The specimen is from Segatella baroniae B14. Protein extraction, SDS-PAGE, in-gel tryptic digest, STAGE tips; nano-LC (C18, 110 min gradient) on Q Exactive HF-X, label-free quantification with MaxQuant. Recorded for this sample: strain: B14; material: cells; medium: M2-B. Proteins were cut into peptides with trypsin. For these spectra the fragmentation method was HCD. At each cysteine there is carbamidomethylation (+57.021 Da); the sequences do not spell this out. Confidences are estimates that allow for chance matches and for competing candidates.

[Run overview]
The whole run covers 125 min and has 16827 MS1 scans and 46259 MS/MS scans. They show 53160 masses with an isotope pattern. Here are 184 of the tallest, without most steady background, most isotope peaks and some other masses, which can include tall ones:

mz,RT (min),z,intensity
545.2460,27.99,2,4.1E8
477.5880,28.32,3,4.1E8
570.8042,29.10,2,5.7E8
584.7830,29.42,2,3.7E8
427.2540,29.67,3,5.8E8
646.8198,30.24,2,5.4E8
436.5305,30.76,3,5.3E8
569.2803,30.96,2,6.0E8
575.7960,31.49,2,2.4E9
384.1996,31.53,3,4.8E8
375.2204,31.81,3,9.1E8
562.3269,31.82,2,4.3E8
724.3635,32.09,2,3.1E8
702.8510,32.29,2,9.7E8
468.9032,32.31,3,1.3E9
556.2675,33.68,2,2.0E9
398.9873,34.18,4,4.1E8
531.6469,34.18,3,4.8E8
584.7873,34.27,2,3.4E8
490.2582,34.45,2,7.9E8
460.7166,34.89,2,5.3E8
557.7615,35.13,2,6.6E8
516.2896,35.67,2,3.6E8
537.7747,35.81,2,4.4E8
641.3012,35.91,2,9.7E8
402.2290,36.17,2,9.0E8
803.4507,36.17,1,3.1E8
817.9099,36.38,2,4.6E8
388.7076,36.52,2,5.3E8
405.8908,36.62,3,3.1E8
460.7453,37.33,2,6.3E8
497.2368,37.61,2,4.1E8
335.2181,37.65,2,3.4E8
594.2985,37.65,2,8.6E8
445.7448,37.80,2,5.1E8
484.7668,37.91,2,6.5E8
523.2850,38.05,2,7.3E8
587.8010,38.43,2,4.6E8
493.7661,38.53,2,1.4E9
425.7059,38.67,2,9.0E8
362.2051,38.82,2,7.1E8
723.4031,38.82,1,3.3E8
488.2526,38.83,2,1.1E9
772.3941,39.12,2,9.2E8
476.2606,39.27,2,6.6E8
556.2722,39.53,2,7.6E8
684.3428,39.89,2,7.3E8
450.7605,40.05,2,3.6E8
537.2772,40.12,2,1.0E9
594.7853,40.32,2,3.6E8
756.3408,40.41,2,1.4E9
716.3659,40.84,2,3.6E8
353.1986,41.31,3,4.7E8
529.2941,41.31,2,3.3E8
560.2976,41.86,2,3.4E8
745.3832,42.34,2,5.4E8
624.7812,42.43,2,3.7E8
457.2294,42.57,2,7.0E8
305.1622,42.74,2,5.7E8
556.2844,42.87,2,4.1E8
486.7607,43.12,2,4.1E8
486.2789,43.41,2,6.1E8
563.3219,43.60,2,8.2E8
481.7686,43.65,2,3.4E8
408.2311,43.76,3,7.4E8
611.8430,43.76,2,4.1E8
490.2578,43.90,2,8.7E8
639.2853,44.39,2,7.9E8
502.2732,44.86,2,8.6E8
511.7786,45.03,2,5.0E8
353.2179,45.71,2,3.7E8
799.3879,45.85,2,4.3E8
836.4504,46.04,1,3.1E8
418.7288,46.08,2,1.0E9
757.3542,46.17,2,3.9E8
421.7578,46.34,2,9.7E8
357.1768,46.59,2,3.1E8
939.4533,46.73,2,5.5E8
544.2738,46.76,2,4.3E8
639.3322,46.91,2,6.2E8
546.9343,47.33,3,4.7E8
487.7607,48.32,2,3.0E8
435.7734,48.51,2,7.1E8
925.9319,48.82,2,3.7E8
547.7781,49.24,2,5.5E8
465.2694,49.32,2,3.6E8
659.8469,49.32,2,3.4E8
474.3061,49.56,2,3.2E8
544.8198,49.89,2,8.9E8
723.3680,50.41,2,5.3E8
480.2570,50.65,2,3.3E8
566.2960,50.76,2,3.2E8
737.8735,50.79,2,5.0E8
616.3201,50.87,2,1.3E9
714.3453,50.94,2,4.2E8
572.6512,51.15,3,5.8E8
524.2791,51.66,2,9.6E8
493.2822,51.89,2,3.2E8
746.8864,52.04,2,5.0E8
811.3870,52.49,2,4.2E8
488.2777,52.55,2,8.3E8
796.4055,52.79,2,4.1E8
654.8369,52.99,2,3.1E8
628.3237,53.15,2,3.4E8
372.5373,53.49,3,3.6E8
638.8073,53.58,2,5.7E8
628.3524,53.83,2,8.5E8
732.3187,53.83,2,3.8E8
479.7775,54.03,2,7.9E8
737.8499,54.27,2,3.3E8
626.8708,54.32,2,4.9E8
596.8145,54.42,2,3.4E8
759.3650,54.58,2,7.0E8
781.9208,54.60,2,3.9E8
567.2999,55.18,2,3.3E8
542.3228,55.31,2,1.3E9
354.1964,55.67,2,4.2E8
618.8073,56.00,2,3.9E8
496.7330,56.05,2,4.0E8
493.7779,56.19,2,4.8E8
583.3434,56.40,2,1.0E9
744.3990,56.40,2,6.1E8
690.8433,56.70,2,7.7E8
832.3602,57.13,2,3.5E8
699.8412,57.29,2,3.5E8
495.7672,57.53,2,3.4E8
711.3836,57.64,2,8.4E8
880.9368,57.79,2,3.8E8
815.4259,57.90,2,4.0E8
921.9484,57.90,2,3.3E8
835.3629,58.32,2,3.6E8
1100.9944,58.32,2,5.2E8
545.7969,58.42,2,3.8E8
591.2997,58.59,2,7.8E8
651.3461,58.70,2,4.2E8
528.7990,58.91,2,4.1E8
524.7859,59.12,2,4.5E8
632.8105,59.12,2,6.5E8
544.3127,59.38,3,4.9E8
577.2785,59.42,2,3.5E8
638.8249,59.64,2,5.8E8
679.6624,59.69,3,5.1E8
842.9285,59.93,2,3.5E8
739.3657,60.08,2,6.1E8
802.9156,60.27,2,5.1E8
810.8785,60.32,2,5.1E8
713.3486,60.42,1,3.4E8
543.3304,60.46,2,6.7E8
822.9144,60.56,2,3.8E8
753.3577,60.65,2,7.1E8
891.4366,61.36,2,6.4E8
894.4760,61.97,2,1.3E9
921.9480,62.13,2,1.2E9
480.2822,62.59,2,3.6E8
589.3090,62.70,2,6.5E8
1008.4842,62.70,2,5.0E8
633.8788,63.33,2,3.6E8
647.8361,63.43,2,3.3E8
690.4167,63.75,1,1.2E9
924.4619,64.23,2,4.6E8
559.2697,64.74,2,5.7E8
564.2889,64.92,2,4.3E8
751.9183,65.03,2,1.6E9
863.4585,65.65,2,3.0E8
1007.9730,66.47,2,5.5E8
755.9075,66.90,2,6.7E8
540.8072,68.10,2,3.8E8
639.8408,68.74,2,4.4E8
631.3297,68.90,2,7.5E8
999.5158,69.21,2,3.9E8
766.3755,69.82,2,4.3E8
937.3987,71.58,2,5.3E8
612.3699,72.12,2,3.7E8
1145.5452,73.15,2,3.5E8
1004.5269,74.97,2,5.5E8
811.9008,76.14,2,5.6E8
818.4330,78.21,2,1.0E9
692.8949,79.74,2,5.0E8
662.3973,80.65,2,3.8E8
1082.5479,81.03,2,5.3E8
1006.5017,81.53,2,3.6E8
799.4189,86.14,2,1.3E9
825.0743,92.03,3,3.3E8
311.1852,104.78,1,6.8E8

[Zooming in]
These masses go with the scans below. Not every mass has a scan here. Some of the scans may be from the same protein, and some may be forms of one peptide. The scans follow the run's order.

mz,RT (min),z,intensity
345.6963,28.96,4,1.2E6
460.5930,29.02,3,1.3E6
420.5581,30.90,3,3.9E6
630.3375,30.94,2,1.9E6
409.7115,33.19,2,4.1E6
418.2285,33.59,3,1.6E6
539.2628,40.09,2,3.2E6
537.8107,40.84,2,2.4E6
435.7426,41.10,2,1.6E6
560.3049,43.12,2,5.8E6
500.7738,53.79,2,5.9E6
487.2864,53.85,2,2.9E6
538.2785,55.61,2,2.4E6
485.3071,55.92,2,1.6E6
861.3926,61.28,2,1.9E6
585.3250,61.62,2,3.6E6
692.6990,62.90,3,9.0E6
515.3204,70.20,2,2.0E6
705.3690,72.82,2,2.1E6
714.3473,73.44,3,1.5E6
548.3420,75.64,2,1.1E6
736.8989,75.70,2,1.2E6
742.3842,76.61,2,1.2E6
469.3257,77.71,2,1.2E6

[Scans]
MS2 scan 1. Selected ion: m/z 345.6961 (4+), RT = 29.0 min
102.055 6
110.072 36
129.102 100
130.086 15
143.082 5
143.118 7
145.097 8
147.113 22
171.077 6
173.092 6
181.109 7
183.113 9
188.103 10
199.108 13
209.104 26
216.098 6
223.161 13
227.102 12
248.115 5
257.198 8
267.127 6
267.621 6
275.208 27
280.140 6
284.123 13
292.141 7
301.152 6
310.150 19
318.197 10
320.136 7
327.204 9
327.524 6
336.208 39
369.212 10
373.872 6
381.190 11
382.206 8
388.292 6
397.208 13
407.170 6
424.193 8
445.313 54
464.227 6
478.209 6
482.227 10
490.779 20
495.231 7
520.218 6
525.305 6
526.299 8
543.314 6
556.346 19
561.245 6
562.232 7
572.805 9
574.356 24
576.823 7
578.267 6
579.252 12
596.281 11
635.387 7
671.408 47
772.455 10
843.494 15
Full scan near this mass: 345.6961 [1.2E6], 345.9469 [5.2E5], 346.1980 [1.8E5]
Top candidate: INTAHATPEGIKK
Conf.: 0.99
Protein: Pyruvate kinase (pyk, D8DYP8, Segatella baroniae)
Peaks accounted for:
- 129.10: y1-H2O
- 445.31: y4
- 671.41: y6
- 336.21: y6++
- 110.07: H immonium
- 275.21: y2
- 209.10: int. AH
- 574.36: y5
- 147.11: y1
- 490.78: y9++
- 556.35: y5-H2O
- 310.15: int. TAH
- 843.49: y8
- 130.09: y1-NH3
- 199.11: int. TP
- 397.21: int. PEGI
- 284.12: int. PEG
- 223.16: y4++
- 227.10: int. PE
- 381.19: int. TAHA
- 188.10: int. NT-CO
- 772.46: y7
- 327.20: y6-H2O++
- 526.30: y10++
- 145.10: int. TA-CO
- 257.20: y2-H2O
- 424.19: int. NTAH
- 382.21: b4-H2O
- 181.11: int. AH-CO
- 576.82: y11++
- 292.14: int. TAH-H2O
- 525.31: int. PEGIK
- 280.14: int. AHA
- 102.06: E immonium
- 327.52: y9+++
- 216.10: int. NT
- 173.09: int. TA
- 388.29: y3

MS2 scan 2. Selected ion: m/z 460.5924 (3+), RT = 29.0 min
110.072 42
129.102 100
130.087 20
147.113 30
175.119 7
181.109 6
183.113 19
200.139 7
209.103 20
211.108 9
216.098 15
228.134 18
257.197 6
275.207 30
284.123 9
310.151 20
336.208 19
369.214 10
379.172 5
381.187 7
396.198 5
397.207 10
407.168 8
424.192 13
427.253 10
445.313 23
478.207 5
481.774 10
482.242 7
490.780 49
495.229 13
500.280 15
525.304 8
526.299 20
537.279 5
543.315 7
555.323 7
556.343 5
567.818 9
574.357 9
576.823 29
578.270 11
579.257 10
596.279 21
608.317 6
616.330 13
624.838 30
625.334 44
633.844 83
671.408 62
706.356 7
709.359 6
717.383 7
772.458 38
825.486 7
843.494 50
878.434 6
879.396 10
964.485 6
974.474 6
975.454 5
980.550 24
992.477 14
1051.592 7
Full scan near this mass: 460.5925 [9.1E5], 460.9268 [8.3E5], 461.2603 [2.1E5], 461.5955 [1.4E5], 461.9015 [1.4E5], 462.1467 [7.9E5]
The same neutral mass as scan 1, at another charge and at about the same time. The peaks in common include scan 1's y5, y6, y6++, y7, y8, y9++, y10++ and y11++.
Top candidate: INTAHATPEGIKK
Conf.: 0.99
Protein: Pyruvate kinase (pyk, D8DYP8, Segatella baroniae)
Peaks accounted for:
- 129.10: y1-H2O
- 633.84: y12++
- 671.41: y6
- 843.49: y8
- 490.78: y9++
- 625.33: y12-NH3++
- 110.07: H immonium
- 772.46: y7
- 147.11: y1
- 624.84: y12-H2O++
- 275.21: y2
- 576.82: y11++
- 980.55: y9
- 445.31: y4
- 209.10: int. AH
- 310.15: int. TAH
- 130.09: y1-NH3
- 526.30: y10++
- 336.21: y6++
- 228.13: b2
- 216.10: int. NT
- 992.48: b10
- 424.19: int. NTAH
- 397.21: int. PEGI
- 481.77: y9-H2O++
- 574.36: y5
- 211.11: b2-NH3
- 567.82: y11-H2O++
- 284.12: int. PEG
- 525.30: int. PEGIK
- 825.49: y8-H2O
- 1051.59: y10
- 200.14: a2
- 381.19: int. TAHA
- 974.47: b10-H2O
- 964.49: a10
- 709.36: b7
- 181.11: int. AH-CO
- 257.20: y2-H2O
- 608.32: b6
- 537.28: b5
- 556.34: y5-H2O
- 975.45: b10-NH3

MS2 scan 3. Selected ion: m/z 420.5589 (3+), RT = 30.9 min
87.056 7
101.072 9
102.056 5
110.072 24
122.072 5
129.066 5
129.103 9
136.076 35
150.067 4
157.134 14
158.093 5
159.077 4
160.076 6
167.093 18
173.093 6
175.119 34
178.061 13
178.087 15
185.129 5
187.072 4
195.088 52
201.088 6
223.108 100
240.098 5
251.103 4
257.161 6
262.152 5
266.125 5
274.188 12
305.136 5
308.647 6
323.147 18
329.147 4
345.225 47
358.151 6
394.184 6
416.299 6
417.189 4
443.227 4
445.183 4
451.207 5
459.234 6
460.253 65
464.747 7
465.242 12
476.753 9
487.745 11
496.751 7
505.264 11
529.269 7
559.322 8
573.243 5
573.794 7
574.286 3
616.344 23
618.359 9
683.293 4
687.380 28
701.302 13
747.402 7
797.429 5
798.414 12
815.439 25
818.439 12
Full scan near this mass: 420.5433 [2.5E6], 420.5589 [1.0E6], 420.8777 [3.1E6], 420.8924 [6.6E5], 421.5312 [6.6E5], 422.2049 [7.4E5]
Top candidate: IAEQAESDKLR
Conf.: 0.99
Protein: Pyruvate kinase (pyk, D8DYP8, Segatella baroniae)
Peaks accounted for:
- 175.12: y1
- 157.13: a2
- 818.44: y7
- 465.24: y8-NH3++
- 618.36: y5
- 101.07: Q immonium
- 747.40: y6
- 529.27: y9-H2O++
- 573.79: y10++
- 464.75: y8-H2O++
- 257.16: y4-H2O++
- 416.30: y3
- 185.13: b2
- 158.09: y1-NH3
- 102.06: E immonium
Probably co-isolated: SYGHQAGVDAVR (3+), giving b2 251.10, y2 274.19, y3 345.23, b4 445.18, y4 460.25, y5 559.32, b5 573.24, y6 616.34, y7 687.38, b7 701.30, y8 815.44

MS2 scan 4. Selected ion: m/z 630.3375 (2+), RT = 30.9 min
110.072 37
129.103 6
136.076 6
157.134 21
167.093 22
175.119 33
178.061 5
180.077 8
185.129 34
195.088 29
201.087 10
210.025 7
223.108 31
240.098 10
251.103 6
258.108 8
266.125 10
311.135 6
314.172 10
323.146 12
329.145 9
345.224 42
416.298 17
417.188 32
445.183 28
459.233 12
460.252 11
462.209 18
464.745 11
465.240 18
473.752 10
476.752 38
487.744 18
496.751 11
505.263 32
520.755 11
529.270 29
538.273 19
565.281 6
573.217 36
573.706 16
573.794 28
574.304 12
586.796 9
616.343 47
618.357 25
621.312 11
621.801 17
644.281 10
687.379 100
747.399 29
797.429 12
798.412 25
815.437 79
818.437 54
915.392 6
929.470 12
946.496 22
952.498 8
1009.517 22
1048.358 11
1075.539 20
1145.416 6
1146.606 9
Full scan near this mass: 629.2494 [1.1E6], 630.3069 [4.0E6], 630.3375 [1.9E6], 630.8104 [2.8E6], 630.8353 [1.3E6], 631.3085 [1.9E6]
Same neutral mass as scan 3, at another charge and at about the same time. Shared peaks include that scan's b2, y1, y3, y5, y6, y7 and y10++.
Top candidate: IAEQAESDKLR
Conf.: 0.90
Protein: Pyruvate kinase (pyk, D8DYP8, Segatella baroniae)
Peaks accounted for:
- 818.44: y7
- 185.13: b2
- 175.12: y1
- 747.40: y6
- 529.27: y9-H2O++
- 573.79: y10++
- 618.36: y5
- 946.50: y8
- 157.13: a2
- 1075.54: y9
- 538.27: y9++
- 465.24: y8-NH3++
- 416.30: y3
- 929.47: y8-NH3
- 464.75: y8-H2O++
- 314.17: b3
- 473.75: y8++
- 329.15: int. AEQ
- 565.28: y10-NH3++
- 311.14: int. AEQ-H2O
Probably co-isolated: SYGHQAGVDAVR (2+), giving b2 251.10, y3 345.22, b4 445.18, y4 460.25, y6 616.34, b6 644.28, y7 687.38, y8 815.44, b9 915.39, y9 952.50, y10 1009.52

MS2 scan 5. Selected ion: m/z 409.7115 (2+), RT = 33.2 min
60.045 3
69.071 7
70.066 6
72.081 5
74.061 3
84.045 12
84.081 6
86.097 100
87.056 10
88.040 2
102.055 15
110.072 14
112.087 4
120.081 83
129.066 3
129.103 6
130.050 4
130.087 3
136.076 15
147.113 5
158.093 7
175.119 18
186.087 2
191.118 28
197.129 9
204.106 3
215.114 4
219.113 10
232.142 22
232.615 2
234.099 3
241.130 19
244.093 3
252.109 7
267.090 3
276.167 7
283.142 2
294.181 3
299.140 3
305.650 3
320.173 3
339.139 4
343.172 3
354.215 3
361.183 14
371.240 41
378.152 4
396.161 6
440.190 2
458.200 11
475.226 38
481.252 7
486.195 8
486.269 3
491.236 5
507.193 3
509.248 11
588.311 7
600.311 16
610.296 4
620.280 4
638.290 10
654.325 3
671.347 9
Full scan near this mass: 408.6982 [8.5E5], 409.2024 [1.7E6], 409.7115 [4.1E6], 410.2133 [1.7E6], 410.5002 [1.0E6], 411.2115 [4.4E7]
Top candidate: FANDPVR
Conf.: 0.99
Protein: Translocation and assembly module TamB C-terminal domain-containing protein (PBR_2833, D8DT80, Segatella baroniae)
Peaks accounted for:
- 120.08: F immonium
- 371.24: y3
- 191.12: a2
- 175.12: y1
- 600.31: y5
- 219.11: b2
- 87.06: N immonium
- 671.35: y6
- 158.09: y1-NH3
- 70.07: P immonium
- 72.08: V immonium
- 112.09: R-NH3 immonium
- 486.27: y4
- 654.33: y6-NH3
- 354.22: y3-NH3
- 88.04: D immonium

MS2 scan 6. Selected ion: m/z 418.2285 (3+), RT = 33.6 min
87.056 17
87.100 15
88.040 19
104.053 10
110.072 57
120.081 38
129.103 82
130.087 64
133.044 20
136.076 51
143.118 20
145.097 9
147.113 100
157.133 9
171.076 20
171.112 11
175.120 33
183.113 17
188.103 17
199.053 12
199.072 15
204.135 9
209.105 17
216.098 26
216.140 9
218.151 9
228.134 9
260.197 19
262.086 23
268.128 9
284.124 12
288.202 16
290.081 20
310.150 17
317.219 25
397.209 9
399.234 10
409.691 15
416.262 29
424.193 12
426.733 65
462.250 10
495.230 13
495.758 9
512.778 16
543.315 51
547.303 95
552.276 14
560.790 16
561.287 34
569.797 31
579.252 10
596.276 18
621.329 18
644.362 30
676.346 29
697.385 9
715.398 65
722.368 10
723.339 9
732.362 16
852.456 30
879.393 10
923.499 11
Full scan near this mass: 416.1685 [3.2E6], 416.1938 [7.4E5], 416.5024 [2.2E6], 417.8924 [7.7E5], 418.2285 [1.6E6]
Top candidate: INTAHATPEGIK at M+1
Conf.: 0.99
Protein: Pyruvate kinase (pyk, D8DYP8, Segatella baroniae)
Peaks accounted for:
- 147.11: y1
- 129.10: y1-H2O
- 715.40: y7
- 426.73: y8++
- 130.09: y1-NH3
- 110.07: H immonium
- 543.32: y5
- 561.29: y11-NH3++
- 569.80: y11++
- 852.46: y8
- 644.36: y6
- 216.10: int. NT
- 317.22: y3
- 143.12: int. GI-CO
- 260.20: y2
- 310.15: int. TAH
- 209.11: int. AH
- 87.06: N immonium
- 188.10: int. NT-CO
- 512.78: y10++
- 560.79: y11-H2O++
- 424.19: int. NTAH
- 284.12: int. PEG
- 923.50: y9
- 171.11: int. GI
- 462.25: y9++
- 228.13: b2
- 397.21: int. PEGI
- 697.39: y7-H2O

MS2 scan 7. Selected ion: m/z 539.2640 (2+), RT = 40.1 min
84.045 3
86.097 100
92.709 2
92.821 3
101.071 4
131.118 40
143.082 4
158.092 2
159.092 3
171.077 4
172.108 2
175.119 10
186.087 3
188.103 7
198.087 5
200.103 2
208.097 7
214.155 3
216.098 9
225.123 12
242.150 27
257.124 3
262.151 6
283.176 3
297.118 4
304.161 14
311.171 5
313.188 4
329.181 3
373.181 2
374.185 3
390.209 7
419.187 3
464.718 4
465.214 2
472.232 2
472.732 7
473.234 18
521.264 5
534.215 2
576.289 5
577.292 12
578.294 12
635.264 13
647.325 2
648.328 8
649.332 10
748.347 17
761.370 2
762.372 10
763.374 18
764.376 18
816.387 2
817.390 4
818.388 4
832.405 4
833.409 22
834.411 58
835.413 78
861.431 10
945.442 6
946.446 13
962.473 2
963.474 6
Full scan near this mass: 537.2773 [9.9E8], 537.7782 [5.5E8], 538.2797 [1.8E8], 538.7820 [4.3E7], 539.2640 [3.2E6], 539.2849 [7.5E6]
Top candidate: unidentified

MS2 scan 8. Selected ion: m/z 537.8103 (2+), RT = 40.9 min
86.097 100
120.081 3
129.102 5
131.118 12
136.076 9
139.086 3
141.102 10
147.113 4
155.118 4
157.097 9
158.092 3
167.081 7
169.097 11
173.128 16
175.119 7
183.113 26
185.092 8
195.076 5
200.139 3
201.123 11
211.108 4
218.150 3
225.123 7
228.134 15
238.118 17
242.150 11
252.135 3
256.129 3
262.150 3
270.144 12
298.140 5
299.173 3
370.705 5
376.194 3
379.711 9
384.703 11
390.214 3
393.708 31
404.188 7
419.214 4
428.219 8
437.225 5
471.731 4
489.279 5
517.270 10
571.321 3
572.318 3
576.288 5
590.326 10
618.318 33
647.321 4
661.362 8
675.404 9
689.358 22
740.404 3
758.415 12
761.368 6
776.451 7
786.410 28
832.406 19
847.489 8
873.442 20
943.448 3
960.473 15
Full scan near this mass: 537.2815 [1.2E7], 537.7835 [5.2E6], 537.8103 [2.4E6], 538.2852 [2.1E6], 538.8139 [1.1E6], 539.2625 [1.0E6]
Top candidate: INATGTSLVAK
Conf.: 0.99
Protein: Translocation and assembly module TamB C-terminal domain-containing protein (PBR_2833, D8DT80, Segatella baroniae)
Peaks accounted for:
- 86.10: L/I immonium
- 228.13: b2
- 201.12: y2-NH3
- 675.40: y7
- 847.49: y9
- 776.45: y8
- 129.10: y1-H2O
- 211.11: b2-NH3
- 147.11: y1
- 299.17: b3
- 218.15: y2
- 200.14: a2
Probably co-isolated: LQANAWQSR (2+), giving y1 175.12, b2 242.15, y2 262.15, y4 576.29, y5 647.32, y6 761.37, y7 832.41

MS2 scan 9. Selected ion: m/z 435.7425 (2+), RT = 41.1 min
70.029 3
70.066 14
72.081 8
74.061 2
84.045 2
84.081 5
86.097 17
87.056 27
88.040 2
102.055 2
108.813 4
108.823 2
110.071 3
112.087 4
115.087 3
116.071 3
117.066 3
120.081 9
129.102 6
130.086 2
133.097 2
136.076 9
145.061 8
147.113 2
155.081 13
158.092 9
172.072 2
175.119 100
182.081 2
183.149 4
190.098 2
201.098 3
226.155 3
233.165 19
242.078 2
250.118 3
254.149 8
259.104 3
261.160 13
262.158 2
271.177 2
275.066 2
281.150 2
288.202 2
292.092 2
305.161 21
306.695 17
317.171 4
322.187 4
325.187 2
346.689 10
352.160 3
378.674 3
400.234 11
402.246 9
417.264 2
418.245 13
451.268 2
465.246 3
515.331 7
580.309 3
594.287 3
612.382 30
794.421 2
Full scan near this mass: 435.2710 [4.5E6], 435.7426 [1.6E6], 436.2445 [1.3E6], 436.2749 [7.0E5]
Top candidate: SGNPINLR
Conf.: 0.99
Protein: Putative BatD protein (PBR_2050, D8DWL6, Segatella baroniae)
Peaks accounted for:
- 175.12: y1
- 612.38: y5
- 87.06: N immonium
- 306.70: y5++
- 86.10: L/I immonium
- 70.07: P immonium
- 402.25: y3
- 158.09: y1-NH3
- 145.06: b2
- 515.33: y4
- 112.09: R-NH3 immonium
- 117.07: a2
- 259.10: b3
- 288.20: y2
- 172.07: int. GN
- 271.18: y2-NH3
- 325.19: int. NPI
- 242.08: b3-NH3

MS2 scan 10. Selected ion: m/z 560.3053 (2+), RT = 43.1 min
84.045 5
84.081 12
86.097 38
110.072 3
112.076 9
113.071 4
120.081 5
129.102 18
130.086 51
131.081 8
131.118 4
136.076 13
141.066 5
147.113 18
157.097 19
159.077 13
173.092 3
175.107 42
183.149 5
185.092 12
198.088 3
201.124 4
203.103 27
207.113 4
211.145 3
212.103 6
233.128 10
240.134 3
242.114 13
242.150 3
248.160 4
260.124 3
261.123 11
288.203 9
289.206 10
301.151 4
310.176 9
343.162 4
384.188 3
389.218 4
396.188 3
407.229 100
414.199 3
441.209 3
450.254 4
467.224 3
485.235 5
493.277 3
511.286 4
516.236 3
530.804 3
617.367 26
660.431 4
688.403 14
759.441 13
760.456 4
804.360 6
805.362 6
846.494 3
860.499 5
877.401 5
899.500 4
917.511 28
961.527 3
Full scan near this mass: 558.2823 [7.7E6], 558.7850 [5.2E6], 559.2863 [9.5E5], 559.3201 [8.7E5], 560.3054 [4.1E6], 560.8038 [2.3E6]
Top candidate: TTGTAAPIPYK
Conf.: 0.99
Protein: Pyruvate kinase (pyk, D8DYP8, Segatella baroniae)
Peaks accounted for:
- 407.23: y3
- 130.09: y1-NH3
- 175.11: a2
- 86.10: L/I immonium
- 917.51: y9
- 203.10: b2
- 617.37: y5
- 147.11: y1
- 129.10: y1-H2O
- 688.40: y6
- 159.08: int. TG
- 136.08: Y immonium
- 242.11: b3-H2O
- 759.44: y7
- 185.09: b2-H2O
- 84.08: K-NH3 immonium
- 261.12: int. PY
- 233.13: int. PY-CO
- 310.18: y2
- 131.08: int. TG-CO
- 485.24: b6-H2O
- 141.07: int. TG-H2O
- 183.15: int. PI-CO
- 450.25: y9-H2O++
- 899.50: y9-H2O
- 389.22: y3-H2O
- 301.15: int. GTAA
- 343.16: b4-H2O
- 173.09: int. TA
- 240.13: int. AAP
- 260.12: b3
- 414.20: b5-H2O
- 211.15: int. PI

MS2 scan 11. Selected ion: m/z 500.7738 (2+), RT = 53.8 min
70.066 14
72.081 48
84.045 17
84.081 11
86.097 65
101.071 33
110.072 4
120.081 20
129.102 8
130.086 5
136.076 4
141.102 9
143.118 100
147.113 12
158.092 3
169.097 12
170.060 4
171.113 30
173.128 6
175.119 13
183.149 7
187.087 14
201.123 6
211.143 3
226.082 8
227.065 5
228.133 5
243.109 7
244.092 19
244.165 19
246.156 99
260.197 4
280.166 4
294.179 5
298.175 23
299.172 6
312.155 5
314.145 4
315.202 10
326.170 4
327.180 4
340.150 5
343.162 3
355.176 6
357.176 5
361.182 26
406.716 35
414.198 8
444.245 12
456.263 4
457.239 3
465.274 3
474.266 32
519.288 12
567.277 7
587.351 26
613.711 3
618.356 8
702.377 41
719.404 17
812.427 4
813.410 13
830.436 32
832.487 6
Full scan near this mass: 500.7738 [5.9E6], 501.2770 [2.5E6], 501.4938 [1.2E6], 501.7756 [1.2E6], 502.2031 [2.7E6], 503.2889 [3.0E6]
Top candidate: AVQDILDAR
Conf.: 0.99
Protein: Pyruvate kinase (pyk, D8DYP8, Segatella baroniae)
Peaks accounted for:
- 143.12: a2
- 246.16: y2
- 86.10: L/I immonium
- 72.08: V immonium
- 702.38: y6
- 406.72: y7-H2O++
- 101.07: Q immonium
- 474.27: y4
- 830.44: y7
- 171.11: b2
- 361.18: y3
- 587.35: y5
- 244.09: int. QD
- 84.05: Q-NH3 immonium
- 175.12: y1
- 813.41: y7-NH3
- 414.20: b4
- 299.17: b3
- 228.13: int. VQ
- 294.18: y5++
- 357.18: int. QDI
- 812.43: y7-H2O
- 158.09: y1-NH3
- 343.16: int. VQD
- 457.24: y4-NH3

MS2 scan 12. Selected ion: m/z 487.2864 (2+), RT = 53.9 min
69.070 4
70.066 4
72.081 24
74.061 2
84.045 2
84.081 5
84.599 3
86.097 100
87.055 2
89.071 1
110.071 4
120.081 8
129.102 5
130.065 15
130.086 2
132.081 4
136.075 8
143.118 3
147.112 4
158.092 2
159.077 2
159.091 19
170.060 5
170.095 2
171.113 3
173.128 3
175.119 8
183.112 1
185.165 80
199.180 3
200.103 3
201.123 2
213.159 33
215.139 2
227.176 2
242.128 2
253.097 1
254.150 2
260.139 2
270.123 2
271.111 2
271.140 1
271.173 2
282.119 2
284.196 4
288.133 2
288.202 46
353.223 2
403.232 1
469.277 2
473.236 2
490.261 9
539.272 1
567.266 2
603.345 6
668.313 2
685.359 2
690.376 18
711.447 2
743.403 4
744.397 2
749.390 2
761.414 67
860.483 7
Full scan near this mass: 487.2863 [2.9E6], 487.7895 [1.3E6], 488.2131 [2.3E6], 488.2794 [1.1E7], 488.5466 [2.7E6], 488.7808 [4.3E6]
Top candidate: IVASISDLR
Conf.: 0.99
Protein: Pyruvate kinase (pyk, D8DYP8, Segatella baroniae)
Peaks accounted for:
- 86.10: L/I immonium
- 185.17: a2
- 761.41: y7
- 288.20: y2
- 213.16: b2
- 72.08: V immonium
- 690.38: y6
- 490.26: y4
- 175.12: y1
- 860.48: y8
- 603.35: y5
- 284.20: b3
- 743.40: y7-H2O
- 143.12: int. VA-CO
- 171.11: int. VA
- 173.13: int. SI-CO
- 201.12: int. SI
- 271.17: y2-NH3
- 159.08: int. AS
- 158.09: y1-NH3
- 473.24: y4-NH3
- 403.23: y3
- 183.11: int. SI-H2O

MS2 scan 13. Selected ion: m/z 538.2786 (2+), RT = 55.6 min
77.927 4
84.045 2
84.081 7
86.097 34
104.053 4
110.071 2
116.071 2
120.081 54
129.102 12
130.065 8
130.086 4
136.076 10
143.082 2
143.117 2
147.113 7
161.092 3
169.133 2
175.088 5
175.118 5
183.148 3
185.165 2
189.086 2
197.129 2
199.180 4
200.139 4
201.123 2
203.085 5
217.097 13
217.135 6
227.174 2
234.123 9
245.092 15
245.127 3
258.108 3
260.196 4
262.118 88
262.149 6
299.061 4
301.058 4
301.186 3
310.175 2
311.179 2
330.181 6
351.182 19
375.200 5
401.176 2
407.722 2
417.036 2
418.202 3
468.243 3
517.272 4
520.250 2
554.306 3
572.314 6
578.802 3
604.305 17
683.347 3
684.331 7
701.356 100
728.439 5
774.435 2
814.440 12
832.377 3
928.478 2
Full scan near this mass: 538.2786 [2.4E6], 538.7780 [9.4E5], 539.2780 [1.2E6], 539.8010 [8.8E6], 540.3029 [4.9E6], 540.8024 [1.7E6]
Top candidate: FNLPSVNRE
Conf.: 0.99
Protein: Pyruvate kinase (pyk, D8DYP8, Segatella baroniae)
Peaks accounted for:
- 701.36: y6
- 262.12: b2
- 120.08: F immonium
- 86.10: L/I immonium
- 351.18: y6++
- 604.31: y5
- 245.09: b2-NH3
- 814.44: y7
- 234.12: a2
- 684.33: y6-NH3
- 375.20: b3
- 517.27: y4
- 418.20: y3
- 683.35: y6-H2O
- 554.31: int. PSVNR
- 84.05: E-H2O immonium
- 928.48: y8
- 401.18: y3-NH3
- 407.72: y7++

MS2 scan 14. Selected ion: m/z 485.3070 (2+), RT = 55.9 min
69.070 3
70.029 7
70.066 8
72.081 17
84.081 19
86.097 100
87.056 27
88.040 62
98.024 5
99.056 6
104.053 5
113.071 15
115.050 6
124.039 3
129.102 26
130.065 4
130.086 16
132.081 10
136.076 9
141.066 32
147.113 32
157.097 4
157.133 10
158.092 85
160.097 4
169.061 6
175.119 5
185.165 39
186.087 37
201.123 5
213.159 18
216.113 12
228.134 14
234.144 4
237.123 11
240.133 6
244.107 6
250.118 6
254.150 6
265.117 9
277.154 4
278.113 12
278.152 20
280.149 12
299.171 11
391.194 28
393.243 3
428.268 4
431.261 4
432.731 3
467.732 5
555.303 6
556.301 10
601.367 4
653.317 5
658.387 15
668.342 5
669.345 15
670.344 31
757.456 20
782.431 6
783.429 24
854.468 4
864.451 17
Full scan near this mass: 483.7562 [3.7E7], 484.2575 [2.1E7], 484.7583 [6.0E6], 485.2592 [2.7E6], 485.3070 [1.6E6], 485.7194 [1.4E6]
Top candidate: IVVGGIGNLK
Conf.: 0.99
Protein: Putative BatD protein (PBR_2050, D8DWL6, Segatella baroniae)
Peaks accounted for:
- 86.10: L/I immonium
- 185.17: a2
- 147.11: y1
- 87.06: N immonium
- 129.10: y1-H2O
- 757.46: y8
- 84.08: K-NH3 immonium
- 213.16: b2
- 72.08: V immonium
- 130.09: y1-NH3
- 658.39: y7
- 228.13: int. GGI
- 431.26: y4
- 601.37: y6

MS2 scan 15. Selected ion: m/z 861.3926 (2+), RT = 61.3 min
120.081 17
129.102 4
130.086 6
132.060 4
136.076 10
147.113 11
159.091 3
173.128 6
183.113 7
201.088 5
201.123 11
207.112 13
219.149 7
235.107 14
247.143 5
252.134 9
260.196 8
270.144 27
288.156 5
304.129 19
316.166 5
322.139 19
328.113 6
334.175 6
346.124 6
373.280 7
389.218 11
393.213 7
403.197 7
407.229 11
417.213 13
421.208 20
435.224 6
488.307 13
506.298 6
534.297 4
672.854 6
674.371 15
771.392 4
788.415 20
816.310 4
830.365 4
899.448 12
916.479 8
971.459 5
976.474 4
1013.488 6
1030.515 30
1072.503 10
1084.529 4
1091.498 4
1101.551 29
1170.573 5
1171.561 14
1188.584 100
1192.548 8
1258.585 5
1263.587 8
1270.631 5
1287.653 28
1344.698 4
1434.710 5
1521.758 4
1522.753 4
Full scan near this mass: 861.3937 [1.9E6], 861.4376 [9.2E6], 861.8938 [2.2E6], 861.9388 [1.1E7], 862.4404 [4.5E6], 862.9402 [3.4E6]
Top candidate: ESELATDNQMDDLIK
Conf.: 0.90
Protein: Translocation and assembly module TamB C-terminal domain-containing protein (PBR_2833, D8DT80, Segatella baroniae)
Peaks accounted for:
- 488.31: y4
- 147.11: y1
- 1192.55: y10
- 1263.59: y11
- 260.20: y2
- 373.28: y3
- 130.09: y1-NH3
- 328.11: b3-H2O
- 346.12: b3
- 129.10: y1-H2O
- 1091.50: y9
- 976.47: y8

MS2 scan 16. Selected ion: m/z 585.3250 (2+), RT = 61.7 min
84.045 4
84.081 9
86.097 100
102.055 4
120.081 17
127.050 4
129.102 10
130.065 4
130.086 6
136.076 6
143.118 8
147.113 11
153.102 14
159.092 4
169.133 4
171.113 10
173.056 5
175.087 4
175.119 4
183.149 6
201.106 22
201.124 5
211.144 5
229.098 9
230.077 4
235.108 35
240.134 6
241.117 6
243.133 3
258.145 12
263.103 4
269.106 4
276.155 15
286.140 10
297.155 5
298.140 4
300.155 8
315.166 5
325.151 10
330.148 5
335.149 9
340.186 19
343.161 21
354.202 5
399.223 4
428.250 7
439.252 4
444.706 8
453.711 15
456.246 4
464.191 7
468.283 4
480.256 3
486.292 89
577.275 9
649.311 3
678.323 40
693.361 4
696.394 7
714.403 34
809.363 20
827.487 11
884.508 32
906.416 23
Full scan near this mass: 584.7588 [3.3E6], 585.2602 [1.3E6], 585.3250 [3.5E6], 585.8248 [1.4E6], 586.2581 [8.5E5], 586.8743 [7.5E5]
Top candidate: GDLGIEVPIEK
Conf.: 0.99
Protein: Pyruvate kinase (pyk, D8DYP8, Segatella baroniae)
Peaks accounted for:
- 86.10: L/I immonium
- 486.29: y4
- 714.40: y6
- 884.51: y8
- 343.16: b4
- 340.19: int. PIE
- 276.16: y2
- 258.15: a3
- 147.11: y1
- 827.49: y7
- 286.14: b3
- 325.15: b4-H2O
- 129.10: y1-H2O
- 171.11: int. LG
- 84.08: K-NH3 immonium
- 143.12: int. LG-CO
- 300.16: int. GIE
- 428.25: a5
- 696.39: y6-H2O
- 183.15: int. PI-CO
- 130.09: y1-NH3
- 173.06: b2
- 315.17: a4
- 211.14: int. PI
- 468.28: y4-H2O
- 399.22: int. DLGI
- 84.05: E-H2O immonium
- 102.06: E immonium
- 439.25: int. IEVP
- 456.25: b5
- 243.13: int. IE
Probably co-isolated: DFPMTLECR (2+), giving y1 175.12, b2 263.10, y2 335.15, y3 464.19, y4 577.28, y5 678.32, y6 809.36, y7 906.42

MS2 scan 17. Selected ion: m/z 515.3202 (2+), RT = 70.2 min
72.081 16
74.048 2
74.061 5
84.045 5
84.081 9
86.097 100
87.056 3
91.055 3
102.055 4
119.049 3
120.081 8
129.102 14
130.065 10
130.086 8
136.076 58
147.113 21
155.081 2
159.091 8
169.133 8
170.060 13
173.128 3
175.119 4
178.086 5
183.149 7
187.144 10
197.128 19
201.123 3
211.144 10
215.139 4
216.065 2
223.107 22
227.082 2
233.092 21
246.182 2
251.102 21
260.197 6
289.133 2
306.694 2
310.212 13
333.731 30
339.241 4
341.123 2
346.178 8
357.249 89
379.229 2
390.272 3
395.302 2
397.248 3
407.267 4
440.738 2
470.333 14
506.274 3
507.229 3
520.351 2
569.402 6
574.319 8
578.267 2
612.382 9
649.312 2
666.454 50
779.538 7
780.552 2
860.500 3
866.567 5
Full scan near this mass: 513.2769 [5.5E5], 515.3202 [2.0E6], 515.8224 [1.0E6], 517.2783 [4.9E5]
Top candidate: YSLPVIPLK
Conf.: 0.99
Protein: Translocation and assembly module TamB C-terminal domain-containing protein (PBR_2833, D8DT80, Segatella baroniae)
Peaks accounted for:
- 86.10: L/I immonium
- 357.25: y3
- 136.08: Y immonium
- 666.45: y6
- 333.73: y6++
- 223.11: a2
- 251.10: b2
- 233.09: b2-H2O
- 147.11: y1
- 197.13: int. PV
- 72.08: V immonium
- 129.10: y1-H2O
- 470.33: y4
- 310.21: int. LPV
- 211.14: int. LP
- 84.08: K-NH3 immonium
- 130.09: y1-NH3
- 169.13: int. PV-CO
- 346.18: b3-H2O
- 183.15: int. LP-CO
- 779.54: y7
- 260.20: y2
- 569.40: y5
- 866.57: y8
- 407.27: int. PVIP
- 339.24: y3-H2O
- 173.13: int. SL-CO
- 390.27: y7++
- 201.12: int. SL
- 520.35: int. PVIPL

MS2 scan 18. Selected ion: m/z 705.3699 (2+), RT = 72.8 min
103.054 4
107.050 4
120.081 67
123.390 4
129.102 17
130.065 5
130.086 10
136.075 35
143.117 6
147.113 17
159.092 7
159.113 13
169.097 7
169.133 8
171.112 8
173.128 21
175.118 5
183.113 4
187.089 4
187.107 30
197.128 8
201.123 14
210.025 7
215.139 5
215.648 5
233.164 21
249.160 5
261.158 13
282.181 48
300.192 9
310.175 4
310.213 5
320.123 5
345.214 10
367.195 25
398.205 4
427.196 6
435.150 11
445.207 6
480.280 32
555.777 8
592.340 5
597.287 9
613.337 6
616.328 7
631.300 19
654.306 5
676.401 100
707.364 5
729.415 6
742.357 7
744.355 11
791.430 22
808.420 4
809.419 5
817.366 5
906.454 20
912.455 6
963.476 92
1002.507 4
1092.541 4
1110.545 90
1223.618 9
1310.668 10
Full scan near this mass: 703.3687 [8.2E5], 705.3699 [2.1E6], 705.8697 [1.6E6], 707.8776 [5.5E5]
Top candidate: VSIFGDDPVLGYK
Conf.: 0.99
Protein: Translocation and assembly module TamB C-terminal domain-containing protein (PBR_2833, D8DT80, Segatella baroniae)
Peaks accounted for:
- 676.40: y6
- 963.48: y9
- 1110.55: y10
- 120.08: F immonium
- 282.18: b3-H2O
- 136.08: Y immonium
- 480.28: y4
- 187.11: b2
- 367.20: y3
- 791.43: y7
- 233.16: int. IF-CO
- 173.13: int. SI-CO
- 906.45: y8
- 147.11: y1
- 129.10: y1-H2O
- 201.12: int. SI
- 261.16: int. IF
- 159.11: a2
- 435.15: int. FGDD
- 130.09: y1-NH3
- 1310.67: y12
- 300.19: b3
- 1223.62: y11
- 171.11: int. LG
- 197.13: int. PV
- 555.78: y10++
- 169.13: int. PV-CO
- 169.10: b2-H2O
- 143.12: int. LG-CO
- 320.12: int. FGD
- 310.21: int. PVL
- 1092.54: y10-H2O
- 183.11: int. SI-H2O
- 310.18: y2

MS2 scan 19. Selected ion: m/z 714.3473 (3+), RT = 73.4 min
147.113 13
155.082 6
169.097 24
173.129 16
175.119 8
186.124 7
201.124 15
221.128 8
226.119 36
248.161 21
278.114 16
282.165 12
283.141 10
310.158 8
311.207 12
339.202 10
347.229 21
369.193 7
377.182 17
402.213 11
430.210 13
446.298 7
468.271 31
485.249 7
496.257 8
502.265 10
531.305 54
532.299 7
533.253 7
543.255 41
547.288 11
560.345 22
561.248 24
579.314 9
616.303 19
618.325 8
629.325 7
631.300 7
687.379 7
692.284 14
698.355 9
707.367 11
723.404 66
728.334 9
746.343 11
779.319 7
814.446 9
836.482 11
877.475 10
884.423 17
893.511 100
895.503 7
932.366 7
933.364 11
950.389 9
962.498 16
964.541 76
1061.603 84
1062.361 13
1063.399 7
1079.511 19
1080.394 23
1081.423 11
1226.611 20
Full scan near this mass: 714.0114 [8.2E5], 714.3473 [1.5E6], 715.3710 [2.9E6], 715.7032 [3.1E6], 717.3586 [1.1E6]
Top candidate: none found
Seems to contain ions of: GPAGFMMSNGEPAGLYNVVTK (3+), giving y1 147.11, b2 155.08, b3 226.12, y2 248.16, b4 283.14, y3 347.23, b5 430.21, y4 446.30, b6 561.25, y6 723.40, b8 779.32, y7 836.48, y8 893.51, b10 950.39, y9 964.54, y10 1061.60

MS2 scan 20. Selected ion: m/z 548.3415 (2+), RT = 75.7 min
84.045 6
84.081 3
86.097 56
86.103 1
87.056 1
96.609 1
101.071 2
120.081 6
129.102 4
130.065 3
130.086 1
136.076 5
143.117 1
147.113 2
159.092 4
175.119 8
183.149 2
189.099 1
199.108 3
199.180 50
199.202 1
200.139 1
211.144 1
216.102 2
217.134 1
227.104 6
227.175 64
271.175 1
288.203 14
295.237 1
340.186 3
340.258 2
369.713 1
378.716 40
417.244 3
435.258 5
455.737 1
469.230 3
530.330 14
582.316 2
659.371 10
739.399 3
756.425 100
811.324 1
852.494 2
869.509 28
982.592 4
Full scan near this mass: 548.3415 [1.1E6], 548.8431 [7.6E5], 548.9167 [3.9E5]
Top candidate: ILLPELELR
Conf.: 0.99
Protein: Translocation and assembly module TamB C-terminal domain-containing protein (PBR_2833, D8DT80, Segatella baroniae)
Peaks accounted for:
- 756.43: y6
- 227.18: b2
- 86.10: L/I immonium
- 199.18: a2
- 378.72: y6++
- 869.51: y7
- 530.33: y4
- 288.20: y2
- 659.37: y5
- 175.12: y1
- 84.05: E-H2O immonium
- 227.10: int. PE
- 435.26: y7++
- 982.59: y8
- 340.19: int. LPE
- 199.11: int. PE-CO
- 739.40: y6-NH3
- 417.24: y3
- 469.23: int. PELE
- 340.26: b3
- 183.15: int. LP-CO
- 582.32: int. PELEL
- 211.14: int. LP
- 271.18: y2-NH3
- 369.71: y6-H2O++

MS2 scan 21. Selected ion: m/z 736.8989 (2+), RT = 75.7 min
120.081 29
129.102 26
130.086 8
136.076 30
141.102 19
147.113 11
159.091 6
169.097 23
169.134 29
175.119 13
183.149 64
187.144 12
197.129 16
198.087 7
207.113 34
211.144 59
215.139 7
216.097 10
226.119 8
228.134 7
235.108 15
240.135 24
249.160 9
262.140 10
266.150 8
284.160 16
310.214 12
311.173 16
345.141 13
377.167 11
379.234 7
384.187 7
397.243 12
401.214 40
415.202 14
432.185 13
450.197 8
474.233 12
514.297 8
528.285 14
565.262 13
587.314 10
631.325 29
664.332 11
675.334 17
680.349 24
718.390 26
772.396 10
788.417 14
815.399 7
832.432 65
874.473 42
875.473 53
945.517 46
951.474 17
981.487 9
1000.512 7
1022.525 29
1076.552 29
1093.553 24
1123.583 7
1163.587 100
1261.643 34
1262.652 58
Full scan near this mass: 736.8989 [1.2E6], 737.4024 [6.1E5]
Top candidate: LPVSMINGFIPER
Conf.: 0.99
Protein: Translocation and assembly module TamB C-terminal domain-containing protein (PBR_2833, D8DT80, Segatella baroniae)
Peaks accounted for:
- 1163.59: y10
- 832.43: y7
- 183.15: a2
- 211.14: b2
- 1262.65: y11
- 945.52: y8
- 401.21: y3
- 169.13: int. PV-CO
- 120.08: F immonium
- 1076.55: y9
- 718.39: y6
- 680.35: y12++
- 197.13: int. PV
- 284.16: int. PVS
- 528.29: b5
- 415.20: int. PVSM
- 175.12: y1
- 310.21: b3
- 397.24: b4
- 514.30: y4
- 266.15: int. PVS-H2O
- 379.23: b4-H2O
- 384.19: y3-NH3
- 228.13: int. IN
- 815.40: y7-NH3
Probably co-isolated: SFNTFPIVSEMAK (2+), giving y1 147.11, b2 235.11, b4 450.20, y5 565.26, y6 664.33, y8 874.47

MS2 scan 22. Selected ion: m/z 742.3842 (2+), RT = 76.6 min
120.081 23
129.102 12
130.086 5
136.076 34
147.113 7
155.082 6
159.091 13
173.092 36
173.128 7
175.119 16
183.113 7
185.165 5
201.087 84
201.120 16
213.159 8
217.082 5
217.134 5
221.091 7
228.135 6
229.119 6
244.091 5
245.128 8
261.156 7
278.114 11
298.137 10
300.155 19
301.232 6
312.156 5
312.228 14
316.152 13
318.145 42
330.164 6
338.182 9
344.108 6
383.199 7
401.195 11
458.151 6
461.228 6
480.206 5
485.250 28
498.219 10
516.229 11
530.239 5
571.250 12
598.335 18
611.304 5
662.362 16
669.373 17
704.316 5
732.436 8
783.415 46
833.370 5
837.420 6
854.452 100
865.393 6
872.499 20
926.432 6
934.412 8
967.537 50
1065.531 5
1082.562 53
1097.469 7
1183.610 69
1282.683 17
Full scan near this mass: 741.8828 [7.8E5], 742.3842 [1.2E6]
Top candidate: AEVTDIANAIFYR at M+1
Conf.: 0.99
Protein: Pyruvate kinase (pyk, D8DYP8, Segatella baroniae)
Peaks accounted for:
- 854.45: y7
- 201.09: b2
- 1183.61: y10
- 1082.56: y9
- 967.54: y8
- 783.42: y6
- 173.09: a2
- 136.08: Y immonium
- 485.25: y3
- 120.08: F immonium
- 300.16: b3
- 598.34: y4
- 1282.68: y11
- 669.37: y5
- 175.12: y1
- 316.15: int. VTD
- 516.23: b5
- 498.22: b5-H2O
- 338.18: y2
- 837.42: y7-NH3
- 229.12: int. EV
- 330.16: int. EVT
- 611.30: b6-H2O
- 217.08: int. TD
- 312.16: int. EVT-H2O
- 1065.53: y9-NH3

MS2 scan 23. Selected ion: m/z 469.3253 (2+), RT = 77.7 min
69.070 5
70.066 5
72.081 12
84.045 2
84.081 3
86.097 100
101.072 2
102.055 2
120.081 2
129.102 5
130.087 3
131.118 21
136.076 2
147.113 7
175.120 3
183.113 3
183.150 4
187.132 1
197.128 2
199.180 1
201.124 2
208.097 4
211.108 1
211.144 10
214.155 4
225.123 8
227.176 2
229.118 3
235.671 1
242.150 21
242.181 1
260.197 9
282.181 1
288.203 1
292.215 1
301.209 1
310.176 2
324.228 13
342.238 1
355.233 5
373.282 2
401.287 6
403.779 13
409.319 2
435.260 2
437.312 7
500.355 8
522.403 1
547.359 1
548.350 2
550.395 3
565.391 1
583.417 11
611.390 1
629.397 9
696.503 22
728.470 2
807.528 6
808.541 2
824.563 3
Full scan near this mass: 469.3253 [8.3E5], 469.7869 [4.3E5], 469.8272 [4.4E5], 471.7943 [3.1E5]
Top candidate: IQLLPLLK
Conf.: 0.98
Protein: Translocation and assembly module TamB C-terminal domain-containing protein (PBR_2833, D8DT80, Segatella baroniae)
Peaks accounted for:
- 86.10: L/I immonium
- 696.50: y6
- 242.15: b2
- 324.23: int. LLP
- 583.42: y5
- 211.14: int. LP
- 260.20: y2
- 225.12: b2-NH3
- 437.31: int. LLPL
- 147.11: y1
- 807.53: y7-NH3
- 355.23: b3
- 70.07: P immonium
- 129.10: y1-H2O
- 183.15: int. LP-CO
- 214.16: a2
- 824.56: y7
- 130.09: y1-NH3
- 84.08: K-NH3 immonium
- 84.05: Q-NH3 immonium
- 373.28: y3
- 548.35: b5-NH3
- 227.18: int. LL
- 101.07: Q immonium
- 547.36: b5-H2O
- 199.18: int. LL-CO
- 292.22: y5++
- 235.67: y4++

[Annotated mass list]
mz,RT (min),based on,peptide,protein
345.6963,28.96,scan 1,INTAHATPEGIKK,pyk
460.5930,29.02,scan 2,INTAHATPEGIKK,pyk
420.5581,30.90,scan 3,IAEQAESDKLR,pyk
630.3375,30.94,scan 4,IAEQAESDKLR,pyk
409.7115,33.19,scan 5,FANDPVR,Translocation and assembly module TamB C-terminal domain-containing protein (D8DT80)
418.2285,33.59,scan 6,INTAHATPEGIK at M+1,pyk
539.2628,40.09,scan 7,unlabelled,-
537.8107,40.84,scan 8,INATGTSLVAK,Translocation and assembly module TamB C-terminal domain-containing protein (D8DT80)
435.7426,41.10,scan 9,SGNPINLR,Putative BatD protein (D8DWL6)
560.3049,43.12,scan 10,TTGTAAPIPYK,pyk
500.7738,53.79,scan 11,AVQDILDAR,pyk
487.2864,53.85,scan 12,IVASISDLR,pyk
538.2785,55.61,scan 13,FNLPSVNRE,pyk
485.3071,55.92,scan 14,IVVGGIGNLK,Putative BatD protein (D8DWL6)
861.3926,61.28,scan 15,ESELATDNQMDDLIK,Translocation and assembly module TamB C-terminal domain-containing protein (D8DT80)
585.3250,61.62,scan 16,GDLGIEVPIEK,pyk
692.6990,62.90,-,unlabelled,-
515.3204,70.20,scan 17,YSLPVIPLK,Translocation and assembly module TamB C-terminal domain-containing protein (D8DT80)
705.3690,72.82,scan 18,VSIFGDDPVLGYK,Translocation and assembly module TamB C-terminal domain-containing protein (D8DT80)
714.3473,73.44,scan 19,unlabelled,-
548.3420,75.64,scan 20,ILLPELELR,Translocation and assembly module TamB C-terminal domain-containing protein (D8DT80)
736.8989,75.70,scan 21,LPVSMINGFIPER,Translocation and assembly module TamB C-terminal domain-containing protein (D8DT80)
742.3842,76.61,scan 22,AEVTDIANAIFYR at M+1,pyk
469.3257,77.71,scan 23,IQLLPLLK,Translocation and assembly module TamB C-terminal domain-containing protein (D8DT80)

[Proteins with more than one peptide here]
- Scans 1, 2, 3, 4, 6, 10, 11, 12, 13, 16 and 22: 9 peptides of Pyruvate kinase (pyk, D8DYP8, Segatella baroniae). These scans cover residues 6-14, 33-45, 70-80, 196-204, 238-248, 286-298, 324-334 and 474-482 of its 482 residues.
- Scans 5, 8, 15, 17, 18, 20, 21 and 23: 8 peptides of Translocation and assembly module TamB C-terminal domain-containing protein (PBR_2833, D8DT80, Segatella baroniae). These scans cover residues 95-102, 306-314, 809-819, 844-856, 1014-1026, 1071-1077, 1175-1189 and 1268-1276 of its 1548 residues.
- Scans 9 and 14: 2 peptides of Putative BatD protein (PBR_2050, D8DWL6, Segatella baroniae). These scans cover residues 321-338 of its 868 residues.